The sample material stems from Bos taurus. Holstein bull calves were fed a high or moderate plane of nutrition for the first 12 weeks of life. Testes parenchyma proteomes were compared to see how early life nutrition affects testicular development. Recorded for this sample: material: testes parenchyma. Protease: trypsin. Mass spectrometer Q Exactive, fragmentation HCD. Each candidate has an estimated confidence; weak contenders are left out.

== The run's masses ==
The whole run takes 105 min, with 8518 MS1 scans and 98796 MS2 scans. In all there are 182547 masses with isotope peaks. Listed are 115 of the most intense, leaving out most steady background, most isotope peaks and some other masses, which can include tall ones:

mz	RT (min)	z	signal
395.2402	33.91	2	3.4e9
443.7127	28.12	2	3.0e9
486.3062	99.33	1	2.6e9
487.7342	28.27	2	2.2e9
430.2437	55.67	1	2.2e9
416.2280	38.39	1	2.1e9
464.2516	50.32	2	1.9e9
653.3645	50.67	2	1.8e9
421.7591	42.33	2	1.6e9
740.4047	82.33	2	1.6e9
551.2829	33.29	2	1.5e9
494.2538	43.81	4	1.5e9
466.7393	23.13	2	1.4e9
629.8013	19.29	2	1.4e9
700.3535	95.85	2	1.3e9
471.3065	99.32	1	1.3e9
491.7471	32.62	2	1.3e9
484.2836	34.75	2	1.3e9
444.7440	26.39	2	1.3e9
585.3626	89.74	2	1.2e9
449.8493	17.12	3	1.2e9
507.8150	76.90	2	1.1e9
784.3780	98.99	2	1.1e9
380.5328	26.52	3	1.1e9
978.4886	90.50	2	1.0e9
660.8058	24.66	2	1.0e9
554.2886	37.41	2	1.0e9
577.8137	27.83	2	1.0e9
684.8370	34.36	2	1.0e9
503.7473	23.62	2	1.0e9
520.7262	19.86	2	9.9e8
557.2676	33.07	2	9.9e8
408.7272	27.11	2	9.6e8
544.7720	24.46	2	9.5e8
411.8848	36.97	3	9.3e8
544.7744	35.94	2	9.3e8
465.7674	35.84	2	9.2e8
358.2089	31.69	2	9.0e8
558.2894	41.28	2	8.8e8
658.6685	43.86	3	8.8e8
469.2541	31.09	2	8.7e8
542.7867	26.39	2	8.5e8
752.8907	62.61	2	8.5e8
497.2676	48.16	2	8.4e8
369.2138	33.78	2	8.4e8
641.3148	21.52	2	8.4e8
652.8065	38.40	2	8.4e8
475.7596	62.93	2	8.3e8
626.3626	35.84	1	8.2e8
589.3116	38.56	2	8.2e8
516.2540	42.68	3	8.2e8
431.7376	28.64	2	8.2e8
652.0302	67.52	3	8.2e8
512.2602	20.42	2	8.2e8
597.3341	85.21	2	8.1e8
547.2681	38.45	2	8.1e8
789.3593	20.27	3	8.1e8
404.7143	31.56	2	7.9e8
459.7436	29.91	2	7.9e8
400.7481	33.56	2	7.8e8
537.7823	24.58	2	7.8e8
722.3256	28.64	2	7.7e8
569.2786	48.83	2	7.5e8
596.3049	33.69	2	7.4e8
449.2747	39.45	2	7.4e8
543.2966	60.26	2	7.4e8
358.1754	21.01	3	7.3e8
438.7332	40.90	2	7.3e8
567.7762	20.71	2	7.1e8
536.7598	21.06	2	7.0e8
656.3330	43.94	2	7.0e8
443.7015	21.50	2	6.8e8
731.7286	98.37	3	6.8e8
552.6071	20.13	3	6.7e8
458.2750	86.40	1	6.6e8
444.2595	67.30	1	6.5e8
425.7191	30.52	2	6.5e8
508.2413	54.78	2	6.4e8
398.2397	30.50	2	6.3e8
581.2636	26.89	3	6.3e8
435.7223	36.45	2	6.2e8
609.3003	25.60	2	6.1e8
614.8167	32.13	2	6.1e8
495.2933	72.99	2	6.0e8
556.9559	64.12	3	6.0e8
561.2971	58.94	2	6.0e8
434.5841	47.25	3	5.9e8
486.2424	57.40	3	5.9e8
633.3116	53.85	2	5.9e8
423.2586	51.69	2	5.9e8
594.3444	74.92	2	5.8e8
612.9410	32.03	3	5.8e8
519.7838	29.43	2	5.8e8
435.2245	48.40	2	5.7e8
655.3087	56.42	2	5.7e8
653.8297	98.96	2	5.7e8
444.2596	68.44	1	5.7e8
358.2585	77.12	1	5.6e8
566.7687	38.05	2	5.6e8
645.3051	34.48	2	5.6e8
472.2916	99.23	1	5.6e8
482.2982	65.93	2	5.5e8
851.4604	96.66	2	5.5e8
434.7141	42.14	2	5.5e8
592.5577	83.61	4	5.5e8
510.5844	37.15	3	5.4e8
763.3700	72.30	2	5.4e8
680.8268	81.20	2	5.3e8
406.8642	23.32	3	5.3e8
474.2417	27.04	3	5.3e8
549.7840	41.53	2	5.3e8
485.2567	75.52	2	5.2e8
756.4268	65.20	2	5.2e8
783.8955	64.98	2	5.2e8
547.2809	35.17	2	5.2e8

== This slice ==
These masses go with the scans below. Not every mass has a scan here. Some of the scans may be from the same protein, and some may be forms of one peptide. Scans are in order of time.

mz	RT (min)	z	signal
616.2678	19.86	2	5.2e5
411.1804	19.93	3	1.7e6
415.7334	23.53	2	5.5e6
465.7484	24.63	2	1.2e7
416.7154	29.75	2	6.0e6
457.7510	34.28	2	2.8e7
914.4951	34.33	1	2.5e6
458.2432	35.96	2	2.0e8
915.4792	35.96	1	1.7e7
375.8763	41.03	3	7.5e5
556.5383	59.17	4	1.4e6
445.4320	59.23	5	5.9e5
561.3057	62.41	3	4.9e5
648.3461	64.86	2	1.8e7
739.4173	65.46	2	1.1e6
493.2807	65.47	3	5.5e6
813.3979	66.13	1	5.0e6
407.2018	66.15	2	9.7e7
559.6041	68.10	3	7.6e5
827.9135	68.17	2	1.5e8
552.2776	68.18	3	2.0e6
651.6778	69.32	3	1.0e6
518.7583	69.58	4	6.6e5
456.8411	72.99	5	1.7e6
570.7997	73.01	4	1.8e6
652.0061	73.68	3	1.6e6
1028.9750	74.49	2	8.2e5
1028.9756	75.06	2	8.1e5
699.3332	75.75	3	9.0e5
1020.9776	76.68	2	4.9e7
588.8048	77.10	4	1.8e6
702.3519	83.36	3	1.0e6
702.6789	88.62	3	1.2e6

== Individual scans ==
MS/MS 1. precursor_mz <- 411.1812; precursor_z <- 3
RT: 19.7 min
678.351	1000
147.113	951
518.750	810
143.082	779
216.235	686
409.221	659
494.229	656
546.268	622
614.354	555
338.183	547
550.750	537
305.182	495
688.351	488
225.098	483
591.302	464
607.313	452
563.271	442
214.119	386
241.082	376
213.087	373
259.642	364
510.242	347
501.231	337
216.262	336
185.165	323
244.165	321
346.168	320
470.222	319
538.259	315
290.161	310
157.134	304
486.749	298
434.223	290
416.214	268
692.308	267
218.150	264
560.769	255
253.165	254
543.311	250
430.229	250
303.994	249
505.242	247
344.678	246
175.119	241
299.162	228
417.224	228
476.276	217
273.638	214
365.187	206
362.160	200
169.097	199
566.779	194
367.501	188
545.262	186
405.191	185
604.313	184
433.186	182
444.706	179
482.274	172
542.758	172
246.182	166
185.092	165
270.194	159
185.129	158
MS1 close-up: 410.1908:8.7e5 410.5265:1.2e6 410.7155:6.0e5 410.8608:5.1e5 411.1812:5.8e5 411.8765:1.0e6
Best candidate: MPDM(ox)HVNM(ox)PK 85%; or M(ox)PDMHVNM(ox)PK 5%
Protein: AHNAK nucleoprotein (AHNAK, A0A3Q1NE82)
Fragment assignments, assuming the first:
m/z 147.11: y1
m/z 244.17: y2
m/z 505.24: y4
m/z 604.31: y5
m/z 444.71: y7++
m/z 550.75: y9++
m/z 367.50: y9+++
m/z 518.75: y9-CH4SO++

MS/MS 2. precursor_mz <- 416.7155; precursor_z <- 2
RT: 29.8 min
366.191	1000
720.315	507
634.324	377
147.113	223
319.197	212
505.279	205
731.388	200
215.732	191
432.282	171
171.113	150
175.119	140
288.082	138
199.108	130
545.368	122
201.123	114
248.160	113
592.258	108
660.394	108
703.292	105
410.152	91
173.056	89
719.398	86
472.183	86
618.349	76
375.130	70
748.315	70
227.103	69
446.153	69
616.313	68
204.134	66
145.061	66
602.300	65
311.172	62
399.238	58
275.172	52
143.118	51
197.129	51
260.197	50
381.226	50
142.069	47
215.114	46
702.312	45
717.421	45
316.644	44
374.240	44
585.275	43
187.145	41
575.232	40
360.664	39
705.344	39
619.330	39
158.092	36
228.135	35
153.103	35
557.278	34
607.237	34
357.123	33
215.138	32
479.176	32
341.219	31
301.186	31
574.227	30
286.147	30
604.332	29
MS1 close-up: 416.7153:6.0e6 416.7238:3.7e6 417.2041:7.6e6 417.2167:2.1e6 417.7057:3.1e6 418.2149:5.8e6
Best candidate: TPEMNIK 99%
Protein: AHNAK nucleoprotein (AHNAK, A0A3Q1NE82)
Fragment assignments:
m/z 147.11: y1
m/z 260.20: y2
m/z 374.24: y3
m/z 505.28: y4
m/z 634.32: y5
m/z 366.19: y6++
m/z 199.11: b2
m/z 616.31: y5-H2O
m/z 171.11: a2
m/z 357.12: int. EMN-H2O
m/z 375.13: int. EMN
m/z 472.18: int. PEMN
m/z 585.28: int. PEMNI
Further peaks fit a co-eluting peptide: DGDLIATK (2+), giving b2 173.06, y2 248.16, b3 288.08, y3 319.20, y4 432.28, y5 545.37, y6 660.39

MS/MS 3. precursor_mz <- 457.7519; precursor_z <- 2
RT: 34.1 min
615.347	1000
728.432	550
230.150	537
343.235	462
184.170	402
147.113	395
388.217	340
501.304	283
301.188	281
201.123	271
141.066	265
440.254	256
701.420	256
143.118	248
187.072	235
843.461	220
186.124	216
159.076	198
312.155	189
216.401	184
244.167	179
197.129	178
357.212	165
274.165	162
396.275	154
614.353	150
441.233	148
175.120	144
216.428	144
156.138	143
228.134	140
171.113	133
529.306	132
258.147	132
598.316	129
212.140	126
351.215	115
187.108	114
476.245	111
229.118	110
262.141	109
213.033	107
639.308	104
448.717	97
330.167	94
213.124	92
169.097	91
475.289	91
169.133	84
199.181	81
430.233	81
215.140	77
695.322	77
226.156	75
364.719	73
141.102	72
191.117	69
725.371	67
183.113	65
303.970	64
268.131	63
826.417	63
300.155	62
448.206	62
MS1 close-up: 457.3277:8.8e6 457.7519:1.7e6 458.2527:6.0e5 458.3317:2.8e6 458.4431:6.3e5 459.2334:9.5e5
Best candidate: ADINISGPK 99%
Protein: AHNAK nucleoprotein (AHNAK, A0A3Q1NE82)
Fragment assignments:
m/z 147.11: y1
m/z 244.17: y2
m/z 301.19: y3
m/z 388.22: y4
m/z 501.30: y5
m/z 615.35: y6
m/z 728.43: y7
m/z 364.72: y7++
m/z 843.46: y8
m/z 187.07: b2
m/z 300.16: b3
m/z 226.16: y2-H2O
m/z 598.32: y6-NH3
m/z 159.08: a2
m/z 258.15: int. ISG

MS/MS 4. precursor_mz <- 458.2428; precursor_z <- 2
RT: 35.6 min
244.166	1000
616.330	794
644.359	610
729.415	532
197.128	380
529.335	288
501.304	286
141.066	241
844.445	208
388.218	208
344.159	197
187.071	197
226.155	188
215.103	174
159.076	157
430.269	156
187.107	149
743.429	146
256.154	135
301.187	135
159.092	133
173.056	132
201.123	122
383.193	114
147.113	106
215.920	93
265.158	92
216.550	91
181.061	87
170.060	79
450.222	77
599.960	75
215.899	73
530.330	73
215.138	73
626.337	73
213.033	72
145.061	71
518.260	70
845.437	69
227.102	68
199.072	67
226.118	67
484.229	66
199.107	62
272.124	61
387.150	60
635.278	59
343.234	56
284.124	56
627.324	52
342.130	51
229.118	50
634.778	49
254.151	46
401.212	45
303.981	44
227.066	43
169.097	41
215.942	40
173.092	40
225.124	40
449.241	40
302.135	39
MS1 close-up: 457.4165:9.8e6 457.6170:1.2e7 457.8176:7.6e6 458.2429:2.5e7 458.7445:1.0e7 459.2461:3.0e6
Best candidate: ADIDISGPK 85%; or GDVDVSVPK 5%
Protein: AHNAK nucleoprotein (AHNAK, A0A3Q1NE82)
Fragment assignments, assuming the first:
m/z 147.11: y1
m/z 244.17: y2
m/z 301.19: y3
m/z 388.22: y4
m/z 501.30: y5
m/z 616.33: y6
m/z 729.42: y7
m/z 844.45: y8
m/z 187.07: b2
m/z 226.16: y2-H2O
m/z 159.08: a2
m/z 449.24: precursor-H2O++

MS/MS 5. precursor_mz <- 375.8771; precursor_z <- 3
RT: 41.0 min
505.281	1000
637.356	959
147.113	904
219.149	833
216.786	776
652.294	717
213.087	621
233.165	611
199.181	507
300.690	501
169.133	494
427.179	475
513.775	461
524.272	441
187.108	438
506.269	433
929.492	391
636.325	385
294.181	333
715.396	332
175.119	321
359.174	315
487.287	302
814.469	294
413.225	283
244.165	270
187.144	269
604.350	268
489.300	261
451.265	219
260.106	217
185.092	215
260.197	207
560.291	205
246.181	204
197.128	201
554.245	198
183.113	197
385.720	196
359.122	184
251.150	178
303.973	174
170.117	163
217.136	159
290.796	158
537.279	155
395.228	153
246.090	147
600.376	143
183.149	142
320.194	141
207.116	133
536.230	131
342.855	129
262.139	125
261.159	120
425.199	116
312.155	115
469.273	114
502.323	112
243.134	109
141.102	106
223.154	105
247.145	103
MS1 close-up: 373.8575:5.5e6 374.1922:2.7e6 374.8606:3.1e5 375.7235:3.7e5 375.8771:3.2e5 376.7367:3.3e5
Best candidate: VPDVDIK(cm)GPK 70%
Protein: AHNAK nucleoprotein (AHNAK, A0A3Q1NE82), if the peptide is right
Fragment assignments:
m/z 147.11: y1
m/z 244.17: y2
m/z 487.29: y4
m/z 600.38: y5
m/z 300.69: y5++
m/z 715.40: y6
m/z 814.47: y7
m/z 929.49: y8
m/z 513.78: y9++
m/z 342.86: y9+++
m/z 197.13: b2
m/z 312.16: b3
m/z 413.23: b7++
m/z 469.27: y4-H2O
m/z 169.13: a2
m/z 427.18: int. PDVD

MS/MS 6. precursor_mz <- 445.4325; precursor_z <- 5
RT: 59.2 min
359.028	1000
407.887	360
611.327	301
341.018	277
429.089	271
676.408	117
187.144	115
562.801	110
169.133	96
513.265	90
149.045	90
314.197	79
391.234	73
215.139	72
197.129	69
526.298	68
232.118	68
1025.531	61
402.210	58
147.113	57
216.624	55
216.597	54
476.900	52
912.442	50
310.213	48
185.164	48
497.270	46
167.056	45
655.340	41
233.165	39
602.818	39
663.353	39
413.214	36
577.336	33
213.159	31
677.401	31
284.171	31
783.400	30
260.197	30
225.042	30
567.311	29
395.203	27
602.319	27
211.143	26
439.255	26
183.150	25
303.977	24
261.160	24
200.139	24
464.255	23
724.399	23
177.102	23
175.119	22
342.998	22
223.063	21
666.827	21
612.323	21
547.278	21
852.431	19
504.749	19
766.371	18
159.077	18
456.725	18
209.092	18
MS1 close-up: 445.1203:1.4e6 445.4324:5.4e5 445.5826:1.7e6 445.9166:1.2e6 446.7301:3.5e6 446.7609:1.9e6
Best candidate: GPKVDINAPDAGVHGPDWHLK 90%
Protein: AHNAK nucleoprotein (AHNAK, A0A3Q1NE82)
Fragment assignments:
m/z 147.11: y1
m/z 260.20: y2
m/z 852.43: y7
m/z 476.90: y13+++
m/z 497.27: b5
m/z 724.40: b7
m/z 912.44: y17-H2O++
Further peaks fit a co-eluting peptide: LPVLEQELEHK (3+), giving b2 211.14, y2 284.17, b3 310.21, y3 413.21, y4 526.30, y5 655.34, y6 783.40, y8 1025.53

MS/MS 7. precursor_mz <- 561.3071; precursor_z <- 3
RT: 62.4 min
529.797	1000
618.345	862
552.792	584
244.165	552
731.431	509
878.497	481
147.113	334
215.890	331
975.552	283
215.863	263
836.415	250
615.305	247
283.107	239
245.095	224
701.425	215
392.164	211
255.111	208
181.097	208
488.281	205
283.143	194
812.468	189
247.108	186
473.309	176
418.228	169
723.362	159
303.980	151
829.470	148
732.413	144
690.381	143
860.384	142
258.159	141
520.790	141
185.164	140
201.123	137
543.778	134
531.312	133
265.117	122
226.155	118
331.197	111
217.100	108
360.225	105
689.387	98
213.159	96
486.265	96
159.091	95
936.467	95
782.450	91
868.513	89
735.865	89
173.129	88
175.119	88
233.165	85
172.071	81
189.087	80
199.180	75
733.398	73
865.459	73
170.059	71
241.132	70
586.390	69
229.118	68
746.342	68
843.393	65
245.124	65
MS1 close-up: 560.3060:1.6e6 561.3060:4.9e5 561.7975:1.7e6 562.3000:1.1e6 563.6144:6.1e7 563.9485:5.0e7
Best candidate: GPKFKM(ox)PFLSISSPK as its M+2 isotope 65%; or GP(ox)KFKMPFLSISSPK as its M+2 isotope 25%
Protein: AHNAK nucleoprotein (AHNAK, A0A3Q1NE82)
Fragment assignments, assuming the first:
m/z 147.11: y1
m/z 244.17: y2
m/z 331.20: y3
m/z 418.23: y4
m/z 531.31: y5
m/z 618.35: y6
m/z 731.43: y7
m/z 878.50: y8
m/z 975.55: y9
m/z 488.28: y9++
m/z 226.16: y2-H2O
m/z 552.79: y10-H2O++
m/z 690.38: y12-H2O++
m/z 392.16: int. M(ox)PF

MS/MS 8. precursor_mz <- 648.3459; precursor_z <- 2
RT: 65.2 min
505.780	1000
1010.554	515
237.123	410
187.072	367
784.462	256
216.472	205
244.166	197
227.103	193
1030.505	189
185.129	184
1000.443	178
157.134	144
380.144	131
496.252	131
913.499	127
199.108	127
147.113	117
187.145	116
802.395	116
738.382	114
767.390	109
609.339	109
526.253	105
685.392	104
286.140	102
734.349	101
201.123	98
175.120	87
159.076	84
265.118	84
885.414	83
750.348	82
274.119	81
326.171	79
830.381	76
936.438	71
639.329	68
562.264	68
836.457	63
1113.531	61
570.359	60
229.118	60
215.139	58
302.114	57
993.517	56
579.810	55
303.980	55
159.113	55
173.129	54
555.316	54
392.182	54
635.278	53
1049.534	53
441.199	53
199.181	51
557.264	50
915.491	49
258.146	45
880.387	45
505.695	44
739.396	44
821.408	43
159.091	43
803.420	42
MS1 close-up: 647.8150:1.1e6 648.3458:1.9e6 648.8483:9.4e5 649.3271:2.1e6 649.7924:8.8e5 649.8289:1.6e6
Best candidate: GEVPEVDVNLPK 99%
Protein: AHNAK nucleoprotein (AHNAK, A0A3Q1NE82)
Fragment assignments:
m/z 147.11: y1
m/z 244.17: y2
m/z 570.36: y5
m/z 685.39: y6
m/z 784.46: y7
m/z 913.50: y8
m/z 1010.55: y9
m/z 505.78: y9++
m/z 555.32: y10++
m/z 187.07: b2
m/z 286.14: b3
m/z 993.52: y9-NH3
m/z 159.08: a2
m/z 258.15: a3
m/z 199.11: int. PE-CO
m/z 201.12: int. EV-CO
m/z 227.10: int. PE
m/z 229.12: int. EV
m/z 326.17: int. EVP
m/z 441.20: int. PEVD
Further peaks fit a co-eluting peptide: LALDM(ox)EISAYR (2+), giving y1 175.12, b2 185.13, y4 496.25, y5 609.34, y6 738.38, y7 885.41, y8 1000.44, y9 1113.53

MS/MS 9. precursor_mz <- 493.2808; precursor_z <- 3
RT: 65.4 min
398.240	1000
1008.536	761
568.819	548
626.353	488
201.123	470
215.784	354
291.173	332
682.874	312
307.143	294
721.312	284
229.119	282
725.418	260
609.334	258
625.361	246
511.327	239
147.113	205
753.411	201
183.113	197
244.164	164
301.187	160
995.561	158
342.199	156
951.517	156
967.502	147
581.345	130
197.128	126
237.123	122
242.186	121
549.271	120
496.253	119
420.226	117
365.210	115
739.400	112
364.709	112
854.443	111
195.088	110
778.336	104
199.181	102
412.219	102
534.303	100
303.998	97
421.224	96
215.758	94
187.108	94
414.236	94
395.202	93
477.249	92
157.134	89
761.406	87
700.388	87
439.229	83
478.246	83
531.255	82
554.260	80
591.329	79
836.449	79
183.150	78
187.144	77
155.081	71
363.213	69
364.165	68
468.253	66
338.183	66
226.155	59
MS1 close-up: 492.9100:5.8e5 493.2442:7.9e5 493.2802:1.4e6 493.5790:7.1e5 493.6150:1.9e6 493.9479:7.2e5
Best candidate: LDIKGPEVDIPGPK 99%
Protein: AHNAK nucleoprotein (AHNAK, A0A3Q1NE82)
Fragment assignments:
m/z 147.11: y1
m/z 244.16: y2
m/z 301.19: y3
m/z 398.24: y4
m/z 511.33: y5
m/z 626.35: y6
m/z 725.42: y7
m/z 363.21: y7++
m/z 951.52: y9
m/z 1008.54: y10
m/z 568.82: y11++
m/z 625.36: y12++
m/z 682.87: y13++
m/z 229.12: b2
m/z 342.20: b3
m/z 753.41: b7
m/z 967.50: b9
m/z 226.16: y2-H2O
m/z 836.45: y8-H2O
m/z 496.25: y10-NH3++
m/z 201.12: a2
m/z 155.08: int. GP
m/z 242.19: int. IK
m/z 412.22: int. KGPE
m/z 414.24: int. DIKG

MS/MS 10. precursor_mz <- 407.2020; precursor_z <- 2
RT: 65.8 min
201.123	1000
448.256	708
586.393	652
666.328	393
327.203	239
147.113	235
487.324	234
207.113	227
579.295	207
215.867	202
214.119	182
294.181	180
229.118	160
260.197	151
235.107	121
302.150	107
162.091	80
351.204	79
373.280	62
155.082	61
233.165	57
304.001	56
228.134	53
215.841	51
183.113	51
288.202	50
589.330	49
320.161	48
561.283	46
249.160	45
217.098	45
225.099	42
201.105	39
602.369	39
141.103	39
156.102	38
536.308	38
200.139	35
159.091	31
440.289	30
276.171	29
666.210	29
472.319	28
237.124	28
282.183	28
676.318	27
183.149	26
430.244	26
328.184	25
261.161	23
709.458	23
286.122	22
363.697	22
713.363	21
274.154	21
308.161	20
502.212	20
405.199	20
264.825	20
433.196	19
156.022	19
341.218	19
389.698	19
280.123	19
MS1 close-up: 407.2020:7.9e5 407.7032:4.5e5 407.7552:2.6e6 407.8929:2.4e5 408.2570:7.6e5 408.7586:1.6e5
Best candidate: FSMPGFK 99%
Protein: AHNAK nucleoprotein (AHNAK, A0A3Q1NE82)
Fragment assignments:
m/z 147.11: y1
m/z 294.18: y2
m/z 351.20: y3
m/z 448.26: y4
m/z 579.30: y5
m/z 666.33: y6
m/z 235.11: b2
m/z 276.17: y2-H2O
m/z 430.24: y4-H2O
m/z 217.10: b2-H2O
m/z 502.21: b5-H2O
m/z 207.11: a2
m/z 286.12: int. MPG
m/z 302.15: int. PGF

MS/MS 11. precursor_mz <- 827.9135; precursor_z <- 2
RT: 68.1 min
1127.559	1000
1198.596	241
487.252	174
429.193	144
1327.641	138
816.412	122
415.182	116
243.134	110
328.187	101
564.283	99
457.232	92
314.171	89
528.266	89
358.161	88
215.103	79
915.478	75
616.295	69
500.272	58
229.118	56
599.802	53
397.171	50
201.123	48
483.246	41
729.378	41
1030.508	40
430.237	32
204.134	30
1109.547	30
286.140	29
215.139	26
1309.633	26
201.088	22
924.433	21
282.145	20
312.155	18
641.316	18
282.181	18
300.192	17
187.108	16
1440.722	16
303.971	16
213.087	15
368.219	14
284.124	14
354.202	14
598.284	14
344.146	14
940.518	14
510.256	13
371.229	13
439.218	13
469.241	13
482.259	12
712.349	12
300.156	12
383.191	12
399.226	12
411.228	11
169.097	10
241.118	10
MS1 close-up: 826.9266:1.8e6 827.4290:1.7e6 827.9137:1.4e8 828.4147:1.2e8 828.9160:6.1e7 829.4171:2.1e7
Best candidate: VDIEAPDVSLEGPEGK 99%
Protein: AHNAK nucleoprotein (AHNAK, A0A3Q1NE82)
Fragment assignments:
m/z 204.13: y2
m/z 487.25: y5
m/z 616.30: y6
m/z 729.38: y7
m/z 816.41: y8
m/z 915.48: y9
m/z 1030.51: y10
m/z 1127.56: y11
m/z 564.28: y11++
m/z 1198.60: y12
m/z 599.80: y12++
m/z 1327.64: y13
m/z 1440.72: y14
m/z 215.10: b2
m/z 328.19: b3
m/z 457.23: b4
m/z 528.27: b5
m/z 469.24: y5-H2O
m/z 598.28: y6-H2O
m/z 712.35: y7-NH3
m/z 1109.55: y11-H2O
m/z 1309.63: y13-H2O
m/z 439.22: b4-H2O
m/z 510.26: b5-H2O
m/z 187.11: a2
m/z 300.19: a3
m/z 500.27: a5
m/z 169.10: int. AP
m/z 201.09: int. EA
m/z 201.12: int. SL
m/z 213.09: int. PD
m/z 215.14: int. IE-CO
m/z 229.12: int. DI
m/z 243.13: int. IE
m/z 282.15: int. LEG-H2O
m/z 284.12: int. APD
m/z 300.16: int. LEG
m/z 312.16: int. PDV
m/z 314.17: int. IEA
m/z 358.16: int. DIE
m/z 383.19: int. APDV
m/z 641.32: int. PDVSLE

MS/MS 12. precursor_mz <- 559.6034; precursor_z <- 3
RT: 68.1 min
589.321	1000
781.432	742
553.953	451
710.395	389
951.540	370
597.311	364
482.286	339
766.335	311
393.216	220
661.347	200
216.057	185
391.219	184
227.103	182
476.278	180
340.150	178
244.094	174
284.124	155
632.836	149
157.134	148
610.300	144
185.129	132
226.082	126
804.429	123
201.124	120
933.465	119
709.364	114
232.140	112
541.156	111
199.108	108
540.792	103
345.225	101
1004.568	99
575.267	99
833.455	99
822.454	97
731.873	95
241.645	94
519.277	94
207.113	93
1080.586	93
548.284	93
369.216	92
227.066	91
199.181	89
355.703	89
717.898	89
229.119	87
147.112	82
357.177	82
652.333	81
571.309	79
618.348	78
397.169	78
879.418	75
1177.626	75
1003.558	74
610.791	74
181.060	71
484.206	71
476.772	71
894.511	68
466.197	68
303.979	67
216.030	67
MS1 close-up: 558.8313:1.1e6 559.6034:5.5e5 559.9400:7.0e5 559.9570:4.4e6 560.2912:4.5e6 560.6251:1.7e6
Best candidate: no confident match

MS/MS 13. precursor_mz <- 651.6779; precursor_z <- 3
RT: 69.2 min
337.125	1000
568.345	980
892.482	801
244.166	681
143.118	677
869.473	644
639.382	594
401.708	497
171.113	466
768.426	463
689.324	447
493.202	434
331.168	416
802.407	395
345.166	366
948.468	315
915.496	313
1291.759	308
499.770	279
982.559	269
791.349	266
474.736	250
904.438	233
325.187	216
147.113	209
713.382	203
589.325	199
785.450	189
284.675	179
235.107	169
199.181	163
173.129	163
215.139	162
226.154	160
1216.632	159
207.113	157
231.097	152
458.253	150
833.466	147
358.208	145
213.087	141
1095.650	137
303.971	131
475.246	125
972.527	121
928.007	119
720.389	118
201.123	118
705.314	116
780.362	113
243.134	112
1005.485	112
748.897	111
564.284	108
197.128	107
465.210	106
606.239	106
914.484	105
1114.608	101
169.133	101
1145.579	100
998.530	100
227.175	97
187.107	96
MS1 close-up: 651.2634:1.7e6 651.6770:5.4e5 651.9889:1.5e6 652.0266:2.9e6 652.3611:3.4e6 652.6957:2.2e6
Best candidate: VDIEAPDVSLEGPEGK(cam)LK 35%
Protein: AHNAK nucleoprotein (AHNAK, A0A3Q1NE82), if the peptide is right
Fragment assignments:
m/z 147.11: y1
m/z 785.45: y7
m/z 914.48: y8
m/z 1114.61: y10
m/z 713.38: y13++
m/z 748.90: y14++
m/z 768.43: y7-NH3
m/z 187.11: a2

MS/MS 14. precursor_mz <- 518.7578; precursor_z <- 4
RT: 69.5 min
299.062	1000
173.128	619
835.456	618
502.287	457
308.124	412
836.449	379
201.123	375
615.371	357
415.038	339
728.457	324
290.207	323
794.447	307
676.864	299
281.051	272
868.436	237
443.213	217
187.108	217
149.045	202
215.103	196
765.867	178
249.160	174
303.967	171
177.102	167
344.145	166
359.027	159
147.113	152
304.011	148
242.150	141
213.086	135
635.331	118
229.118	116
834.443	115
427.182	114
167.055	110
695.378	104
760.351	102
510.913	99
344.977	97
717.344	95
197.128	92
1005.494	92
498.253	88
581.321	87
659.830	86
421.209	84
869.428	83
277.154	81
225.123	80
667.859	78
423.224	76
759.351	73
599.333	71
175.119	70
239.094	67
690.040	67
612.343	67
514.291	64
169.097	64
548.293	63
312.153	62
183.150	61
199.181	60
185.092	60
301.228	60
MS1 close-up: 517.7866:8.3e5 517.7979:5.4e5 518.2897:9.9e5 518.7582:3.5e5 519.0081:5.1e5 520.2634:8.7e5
Best candidate: VDIDVPDVDVHGPDW(ox)HLK 30%
Protein: AHNAK nucleoprotein (AHNAK, A0A3Q1NE82), if the peptide is right
Fragment assignments:
m/z 147.11: y1
m/z 599.33: y4
m/z 868.44: y7
m/z 1005.49: y8
m/z 659.83: y11++
m/z 717.34: y12++
m/z 765.87: y13++
m/z 510.91: y13+++
m/z 215.10: b2
m/z 443.21: b4
m/z 581.32: y4-H2O
m/z 187.11: a2

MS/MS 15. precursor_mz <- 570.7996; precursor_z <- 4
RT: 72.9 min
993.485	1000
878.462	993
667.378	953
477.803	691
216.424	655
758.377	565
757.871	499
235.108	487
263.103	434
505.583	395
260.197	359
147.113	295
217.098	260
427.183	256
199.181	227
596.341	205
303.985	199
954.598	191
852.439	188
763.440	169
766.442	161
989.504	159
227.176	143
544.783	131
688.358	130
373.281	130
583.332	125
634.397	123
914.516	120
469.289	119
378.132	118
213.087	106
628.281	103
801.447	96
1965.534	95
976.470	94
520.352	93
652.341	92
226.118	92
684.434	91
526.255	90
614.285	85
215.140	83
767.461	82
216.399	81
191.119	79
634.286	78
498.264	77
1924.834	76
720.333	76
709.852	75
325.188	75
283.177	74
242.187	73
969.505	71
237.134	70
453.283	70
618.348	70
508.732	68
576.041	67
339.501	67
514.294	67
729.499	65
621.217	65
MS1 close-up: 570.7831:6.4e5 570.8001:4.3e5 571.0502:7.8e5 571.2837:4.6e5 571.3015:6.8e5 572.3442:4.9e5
Best candidate: GPKVDVAVPDVDVHGPDWHLK 99%
Protein: AHNAK nucleoprotein (AHNAK, A0A3Q1NE82)
Fragment assignments:
m/z 147.11: y1
m/z 260.20: y2
m/z 583.33: y4
m/z 852.44: y7
m/z 989.50: y8
m/z 544.78: y9++
m/z 757.87: y13++
m/z 505.58: y13+++
m/z 283.18: b3
m/z 596.34: b6
m/z 667.38: b7
m/z 766.44: b8
m/z 242.19: y2-H2O
m/z 325.19: b7-H2O++
m/z 427.18: int. PDVD
m/z 758.38: y13++ isotope
Further peaks fit a co-eluting peptide: FDDENFILK (2+), giving b2 263.10, y3 373.28, b3 378.13, y4 520.35, b5 621.22, y5 634.40, y6 763.44, y7 878.46, y8 993.49

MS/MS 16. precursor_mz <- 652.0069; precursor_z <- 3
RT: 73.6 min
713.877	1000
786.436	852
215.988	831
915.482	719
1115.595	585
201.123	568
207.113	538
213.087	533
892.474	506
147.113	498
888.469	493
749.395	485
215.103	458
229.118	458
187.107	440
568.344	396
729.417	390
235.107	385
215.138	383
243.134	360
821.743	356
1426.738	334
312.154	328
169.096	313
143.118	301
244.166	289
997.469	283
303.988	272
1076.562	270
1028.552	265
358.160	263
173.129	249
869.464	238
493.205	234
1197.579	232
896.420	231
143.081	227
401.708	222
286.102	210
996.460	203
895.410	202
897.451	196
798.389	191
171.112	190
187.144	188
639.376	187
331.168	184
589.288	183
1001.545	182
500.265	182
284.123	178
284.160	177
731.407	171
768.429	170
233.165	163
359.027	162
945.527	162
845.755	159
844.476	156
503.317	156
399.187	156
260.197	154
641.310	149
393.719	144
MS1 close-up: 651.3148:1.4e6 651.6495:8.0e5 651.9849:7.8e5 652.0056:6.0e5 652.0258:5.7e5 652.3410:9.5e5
Compared with scan 11, the neutral mass is about 299.19 Da heavier. The peaks in common include scan 11's b2. Moved by the same mass: that scan's y2 to 503.32 (y4 here), y5 to 786.44 (y7 here), y6 to 915.48 (y8 here), y7 to 1028.55 (y9 here), y8 to 1115.60 (y10 here).
Best candidate: VDIEAPDVSLEGPEGK(cm)LK 70%
Protein: AHNAK nucleoprotein (AHNAK, A0A3Q1NE82), if the peptide is right
Fragment assignments:
m/z 147.11: y1
m/z 260.20: y2
m/z 503.32: y4
m/z 729.42: y6
m/z 786.44: y7
m/z 393.72: y7++
m/z 915.48: y8
m/z 1028.55: y9
m/z 1115.60: y10
m/z 1426.74: y13
m/z 713.88: y13++
m/z 749.40: y14++
m/z 215.10: b2
m/z 215.14: y3-NH3++
m/z 768.43: y7-H2O
m/z 187.11: a2
m/z 284.12: int. APD
m/z 312.15: int. PDV
m/z 358.16: int. DIE
m/z 399.19: int. PDVS
m/z 641.31: int. PDVSLE

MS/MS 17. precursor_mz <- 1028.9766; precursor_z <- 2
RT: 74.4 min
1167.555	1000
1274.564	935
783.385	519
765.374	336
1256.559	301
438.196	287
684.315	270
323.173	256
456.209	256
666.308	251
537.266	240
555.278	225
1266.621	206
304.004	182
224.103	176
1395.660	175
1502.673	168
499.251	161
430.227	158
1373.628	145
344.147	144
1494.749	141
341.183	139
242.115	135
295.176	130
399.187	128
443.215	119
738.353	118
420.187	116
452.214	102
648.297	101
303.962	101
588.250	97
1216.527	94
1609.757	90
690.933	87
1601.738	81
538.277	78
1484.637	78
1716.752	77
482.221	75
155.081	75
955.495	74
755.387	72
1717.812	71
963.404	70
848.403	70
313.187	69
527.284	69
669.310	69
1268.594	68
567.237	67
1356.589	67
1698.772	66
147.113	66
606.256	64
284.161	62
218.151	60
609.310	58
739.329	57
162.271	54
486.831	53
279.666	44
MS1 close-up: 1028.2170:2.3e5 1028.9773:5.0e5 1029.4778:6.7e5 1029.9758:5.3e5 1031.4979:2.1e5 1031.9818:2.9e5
Best candidate: GPSVDVEVPDVDLEC(cam)P(ox)DAK 70%
Protein: AHNAK nucleoprotein (AHNAK, A0A3Q1NE82), if the peptide is right
Fragment assignments:
m/z 147.11: y1
m/z 218.15: y2
m/z 606.26: y5
m/z 963.40: y8
m/z 1274.56: y11
m/z 1373.63: y12
m/z 1502.67: y13
m/z 1601.74: y14
m/z 1716.75: y15
m/z 155.08: b2
m/z 242.12: b3
m/z 341.18: b4
m/z 456.21: b5
m/z 555.28: b6
m/z 684.32: b7
m/z 783.39: b8
m/z 588.25: y5-H2O
m/z 1256.56: y11-H2O
m/z 1356.59: y12-NH3
m/z 1484.64: y13-H2O
m/z 1698.77: y15-H2O
m/z 224.10: b3-H2O
m/z 323.17: b4-H2O
m/z 438.20: b5-H2O
m/z 537.27: b6-H2O
m/z 666.31: b7-H2O
m/z 765.37: b8-H2O
m/z 313.19: a4
m/z 527.28: a6
m/z 284.16: int. PSV
m/z 344.15: int. DVE
m/z 399.19: int. PSVD
m/z 443.22: int. VDVE
m/z 669.31: int. PDVDLE

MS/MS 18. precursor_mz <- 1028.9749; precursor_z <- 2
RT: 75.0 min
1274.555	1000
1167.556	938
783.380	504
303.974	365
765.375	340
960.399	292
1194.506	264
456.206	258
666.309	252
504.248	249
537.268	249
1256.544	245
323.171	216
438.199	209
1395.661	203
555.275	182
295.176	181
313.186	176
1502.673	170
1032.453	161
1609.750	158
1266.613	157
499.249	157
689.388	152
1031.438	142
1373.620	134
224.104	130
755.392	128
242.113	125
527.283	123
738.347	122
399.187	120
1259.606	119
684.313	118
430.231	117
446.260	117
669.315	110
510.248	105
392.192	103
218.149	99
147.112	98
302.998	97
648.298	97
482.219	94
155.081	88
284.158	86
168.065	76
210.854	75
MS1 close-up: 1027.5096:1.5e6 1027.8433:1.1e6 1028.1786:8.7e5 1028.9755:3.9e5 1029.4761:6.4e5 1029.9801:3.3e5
Best candidate: GPSVDVEVP(ox)DVDLEC(cam)PDAK 65%
Protein: AHNAK nucleoprotein (AHNAK, A0A3Q1NE82), if the peptide is right
Fragment assignments:
m/z 147.11: y1
m/z 218.15: y2
m/z 430.23: y4
m/z 1274.56: y11
m/z 1373.62: y12
m/z 1502.67: y13
m/z 155.08: b2
m/z 242.11: b3
m/z 456.21: b5
m/z 555.28: b6
m/z 684.31: b7
m/z 783.38: b8
m/z 1256.54: y11-H2O
m/z 224.10: b3-H2O
m/z 323.17: b4-H2O
m/z 438.20: b5-H2O
m/z 537.27: b6-H2O
m/z 666.31: b7-H2O
m/z 765.38: b8-H2O
m/z 527.28: a6
m/z 755.39: a8
m/z 284.16: int. PSV
m/z 399.19: int. PSVD

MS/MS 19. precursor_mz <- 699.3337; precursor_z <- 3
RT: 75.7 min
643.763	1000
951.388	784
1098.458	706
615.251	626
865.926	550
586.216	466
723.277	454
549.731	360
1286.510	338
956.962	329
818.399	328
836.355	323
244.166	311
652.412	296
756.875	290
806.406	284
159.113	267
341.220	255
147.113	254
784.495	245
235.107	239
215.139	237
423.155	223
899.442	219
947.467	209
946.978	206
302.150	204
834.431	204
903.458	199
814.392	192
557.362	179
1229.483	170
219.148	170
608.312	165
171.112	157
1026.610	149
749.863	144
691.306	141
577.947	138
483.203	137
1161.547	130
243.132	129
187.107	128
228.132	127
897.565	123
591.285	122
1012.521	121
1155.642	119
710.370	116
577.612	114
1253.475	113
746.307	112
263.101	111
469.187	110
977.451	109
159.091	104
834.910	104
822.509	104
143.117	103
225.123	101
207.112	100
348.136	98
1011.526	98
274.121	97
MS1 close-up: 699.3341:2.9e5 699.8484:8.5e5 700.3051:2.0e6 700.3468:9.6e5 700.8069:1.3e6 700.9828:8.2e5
Best candidate: FSMPGFKAEGPDM(ox)DVNLPK 90%
Protein: AHNAK nucleoprotein (AHNAK, A0A3Q1NE82)
Fragment assignments:
m/z 147.11: y1
m/z 244.17: y2
m/z 865.93: y16++
m/z 235.11: b2
m/z 348.14: b3-H2O
m/z 977.45: b9-H2O
m/z 207.11: a2

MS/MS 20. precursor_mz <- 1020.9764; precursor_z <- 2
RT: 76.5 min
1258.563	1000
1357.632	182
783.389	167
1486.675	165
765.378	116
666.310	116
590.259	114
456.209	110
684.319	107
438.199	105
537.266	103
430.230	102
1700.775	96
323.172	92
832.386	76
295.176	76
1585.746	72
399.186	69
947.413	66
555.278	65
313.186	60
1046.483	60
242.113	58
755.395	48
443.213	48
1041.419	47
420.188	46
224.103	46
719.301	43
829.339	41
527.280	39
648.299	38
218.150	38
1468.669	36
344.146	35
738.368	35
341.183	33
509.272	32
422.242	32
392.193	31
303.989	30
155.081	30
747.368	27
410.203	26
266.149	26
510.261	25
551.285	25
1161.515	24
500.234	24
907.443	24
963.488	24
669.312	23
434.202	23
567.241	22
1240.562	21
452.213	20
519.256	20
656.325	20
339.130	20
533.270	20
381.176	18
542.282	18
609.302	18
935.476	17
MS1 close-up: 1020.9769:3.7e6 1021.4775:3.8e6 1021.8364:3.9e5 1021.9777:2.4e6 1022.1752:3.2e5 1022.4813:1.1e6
Best candidate: GPSVDVEVPDVDLEC(cam)PDAK 99%
Protein: AHNAK nucleoprotein (AHNAK, A0A3Q1NE82)
Fragment assignments:
m/z 218.15: y2
m/z 430.23: y4
m/z 590.26: y5
m/z 719.30: y6
m/z 832.39: y7
m/z 947.41: y8
m/z 1046.48: y9
m/z 1161.52: y10
m/z 1258.56: y11
m/z 1357.63: y12
m/z 1486.68: y13
m/z 1585.75: y14
m/z 1700.78: y15
m/z 155.08: b2
m/z 242.11: b3
m/z 341.18: b4
m/z 456.21: b5
m/z 555.28: b6
m/z 684.32: b7
m/z 783.39: b8
m/z 1240.56: y11-H2O
m/z 1468.67: y13-H2O
m/z 224.10: b3-H2O
m/z 323.17: b4-H2O
m/z 438.20: b5-H2O
m/z 537.27: b6-H2O
m/z 666.31: b7-H2O
m/z 765.38: b8-H2O
m/z 313.19: a4
m/z 527.28: a6
m/z 656.33: a7
m/z 755.40: a8
m/z 344.15: int. DVE
m/z 399.19: int. PSVD
m/z 443.21: int. VDVE
m/z 669.31: int. PDVDLE

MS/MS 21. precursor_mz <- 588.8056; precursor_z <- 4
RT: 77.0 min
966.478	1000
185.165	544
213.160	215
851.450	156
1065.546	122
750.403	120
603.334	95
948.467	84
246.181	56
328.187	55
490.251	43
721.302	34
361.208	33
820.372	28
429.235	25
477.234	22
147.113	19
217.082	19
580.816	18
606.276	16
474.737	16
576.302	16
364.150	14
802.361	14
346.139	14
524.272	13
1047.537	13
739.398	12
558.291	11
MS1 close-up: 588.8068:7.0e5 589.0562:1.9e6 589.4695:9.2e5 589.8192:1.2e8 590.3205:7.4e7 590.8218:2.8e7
Best candidate: APKVDIDVPDVDVHGPDWHLK 60%
Protein: AHNAK nucleoprotein (AHNAK, A0A3Q1NE82), if the peptide is right
Fragment assignments:
m/z 147.11: y1
m/z 739.40: b7

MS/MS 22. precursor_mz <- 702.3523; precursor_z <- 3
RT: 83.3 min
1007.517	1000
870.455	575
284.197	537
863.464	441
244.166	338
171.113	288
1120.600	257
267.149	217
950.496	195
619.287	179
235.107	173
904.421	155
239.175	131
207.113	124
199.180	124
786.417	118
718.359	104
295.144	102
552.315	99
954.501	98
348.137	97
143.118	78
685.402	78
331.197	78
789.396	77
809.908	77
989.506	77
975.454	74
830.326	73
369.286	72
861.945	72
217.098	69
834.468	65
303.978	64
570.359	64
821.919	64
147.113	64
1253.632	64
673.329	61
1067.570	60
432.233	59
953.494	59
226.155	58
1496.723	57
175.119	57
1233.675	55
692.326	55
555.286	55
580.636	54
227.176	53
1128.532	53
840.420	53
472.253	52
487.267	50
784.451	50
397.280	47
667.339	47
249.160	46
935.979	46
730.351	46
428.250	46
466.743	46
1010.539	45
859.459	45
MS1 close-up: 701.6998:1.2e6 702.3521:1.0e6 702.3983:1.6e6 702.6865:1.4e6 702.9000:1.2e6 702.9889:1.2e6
Best candidate: FSMPGFK(cam)GEGPEVDVNLPK 70%
Protein: AHNAK nucleoprotein (AHNAK, A0A3Q1NE82), if the peptide is right
Fragment assignments:
m/z 147.11: y1
m/z 244.17: y2
m/z 570.36: y5
m/z 784.45: y7
m/z 1010.54: y9
m/z 1067.57: y10
m/z 1253.63: y12
m/z 821.92: y15++
m/z 870.46: y16++
m/z 580.64: y16+++
m/z 935.98: y17++
m/z 235.11: b2
m/z 226.16: y2-H2O
m/z 861.95: y16-NH3++
m/z 217.10: b2-H2O
m/z 348.14: b3-H2O
m/z 207.11: a2
m/z 487.27: int. PGFK(cam)
m/z 673.33: int. PGFK(cam)GE

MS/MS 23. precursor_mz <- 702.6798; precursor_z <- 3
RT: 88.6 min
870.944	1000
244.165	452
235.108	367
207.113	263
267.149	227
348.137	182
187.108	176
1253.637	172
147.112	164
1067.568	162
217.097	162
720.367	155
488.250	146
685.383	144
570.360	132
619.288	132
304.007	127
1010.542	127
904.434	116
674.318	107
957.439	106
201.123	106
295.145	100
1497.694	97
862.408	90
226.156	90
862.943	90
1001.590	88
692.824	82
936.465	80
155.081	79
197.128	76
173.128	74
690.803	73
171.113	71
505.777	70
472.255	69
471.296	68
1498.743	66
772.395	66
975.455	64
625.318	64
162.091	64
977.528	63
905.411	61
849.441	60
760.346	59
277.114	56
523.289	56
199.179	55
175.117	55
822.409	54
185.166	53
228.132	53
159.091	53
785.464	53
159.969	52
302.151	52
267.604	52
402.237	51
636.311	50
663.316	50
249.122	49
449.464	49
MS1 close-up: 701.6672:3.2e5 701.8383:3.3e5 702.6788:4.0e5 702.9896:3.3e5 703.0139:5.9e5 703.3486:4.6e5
Best candidate: FSMPGFK(cm)GEGPEVDVNLPK 75%
Protein: AHNAK nucleoprotein (AHNAK, A0A3Q1NE82), if the peptide is right
Fragment assignments:
m/z 147.11: y1
m/z 244.17: y2
m/z 471.30: y4
m/z 570.36: y5
m/z 685.38: y6
m/z 1010.54: y9
m/z 505.78: y9++
m/z 1067.57: y10
m/z 1253.64: y12
m/z 720.37: y13++
m/z 822.41: y15++
m/z 870.94: y16++
m/z 936.47: y17++
m/z 235.11: b2
m/z 226.16: y2-H2O
m/z 217.10: b2-H2O
m/z 348.14: b3-H2O
m/z 207.11: a2
m/z 155.08: int. PG
m/z 228.13: int. NL
m/z 302.15: int. PGF
m/z 488.25: int. PGFK(cm)
m/z 674.32: int. PGFK(cm)GE

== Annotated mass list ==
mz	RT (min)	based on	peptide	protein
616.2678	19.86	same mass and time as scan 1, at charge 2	MPDM(ox)HVNM(ox)PK (site uncertain)	AHNAK
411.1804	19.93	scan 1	MPDM(ox)HVNM(ox)PK (site uncertain)	AHNAK
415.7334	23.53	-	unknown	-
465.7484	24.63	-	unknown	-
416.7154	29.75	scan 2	TPEMNIK	AHNAK
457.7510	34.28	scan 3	ADINISGPK	AHNAK
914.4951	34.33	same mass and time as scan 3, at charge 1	ADINISGPK	AHNAK
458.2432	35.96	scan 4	ADIDISGPK	AHNAK
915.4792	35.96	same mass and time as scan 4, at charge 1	ADIDISGPK	AHNAK
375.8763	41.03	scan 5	VPDVDIK(cm)GPK (uncertain)	AHNAK, if the peptide is right
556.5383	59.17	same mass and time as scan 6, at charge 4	GPKVDINAPDAGVHGPDWHLK	AHNAK
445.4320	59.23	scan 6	GPKVDINAPDAGVHGPDWHLK	AHNAK
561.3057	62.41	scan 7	GPKFKM(ox)PFLSISSPK as its M+2 isotope (site uncertain)	AHNAK
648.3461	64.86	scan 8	GEVPEVDVNLPK	AHNAK
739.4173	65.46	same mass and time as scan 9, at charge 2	LDIKGPEVDIPGPK	AHNAK
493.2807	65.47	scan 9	LDIKGPEVDIPGPK	AHNAK
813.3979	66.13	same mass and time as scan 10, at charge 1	FSMPGFK	AHNAK
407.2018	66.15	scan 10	FSMPGFK	AHNAK
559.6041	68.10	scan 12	unknown	-
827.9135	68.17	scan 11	VDIEAPDVSLEGPEGK	AHNAK
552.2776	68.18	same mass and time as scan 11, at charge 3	VDIEAPDVSLEGPEGK	AHNAK
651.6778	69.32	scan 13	VDIEAPDVSLEGPEGK(cam)LK (only a guess)	AHNAK, if the peptide is right
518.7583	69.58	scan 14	VDIDVPDVDVHGPDW(ox)HLK (only a guess)	AHNAK, if the peptide is right
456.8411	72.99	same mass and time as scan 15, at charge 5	GPKVDVAVPDVDVHGPDWHLK	AHNAK
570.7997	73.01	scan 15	GPKVDVAVPDVDVHGPDWHLK	AHNAK
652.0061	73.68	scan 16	VDIEAPDVSLEGPEGK(cm)LK (uncertain)	AHNAK, if the peptide is right
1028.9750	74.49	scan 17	GPSVDVEVPDVDLEC(cam)P(ox)DAK (uncertain)	AHNAK, if the peptide is right
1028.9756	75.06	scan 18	GPSVDVEVP(ox)DVDLEC(cam)PDAK (uncertain)	AHNAK, if the peptide is right
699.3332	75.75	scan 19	FSMPGFKAEGPDM(ox)DVNLPK	AHNAK
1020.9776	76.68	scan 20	GPSVDVEVPDVDLEC(cam)PDAK	AHNAK
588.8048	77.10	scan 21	APKVDIDVPDVDVHGPDWHLK (uncertain)	AHNAK, if the peptide is right
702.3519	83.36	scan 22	FSMPGFK(cam)GEGPEVDVNLPK (uncertain)	AHNAK, if the peptide is right
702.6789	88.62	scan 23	FSMPGFK(cm)GEGPEVDVNLPK (uncertain)	AHNAK, if the peptide is right

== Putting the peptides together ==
- Scans 1, 2, 3, 4, 6, 7, 8, 9, 10, 11, 15, 19 and 20: 13 peptides of AHNAK nucleoprotein (AHNAK, A0A3Q1NE82). These scans cover residues 1164-1179, 1264-1270, 1283-1291, 1747-1767, 2077-2095, 2461-2469, 2541-2561, 2570-2588, 2961-2972, 3005-3011, 3079-3088, 3123-3136 and 3196-3210 of its 5640 residues. Scans 5, 13, 14, 16, 17, 18, 21, 22 and 23 may belong here too.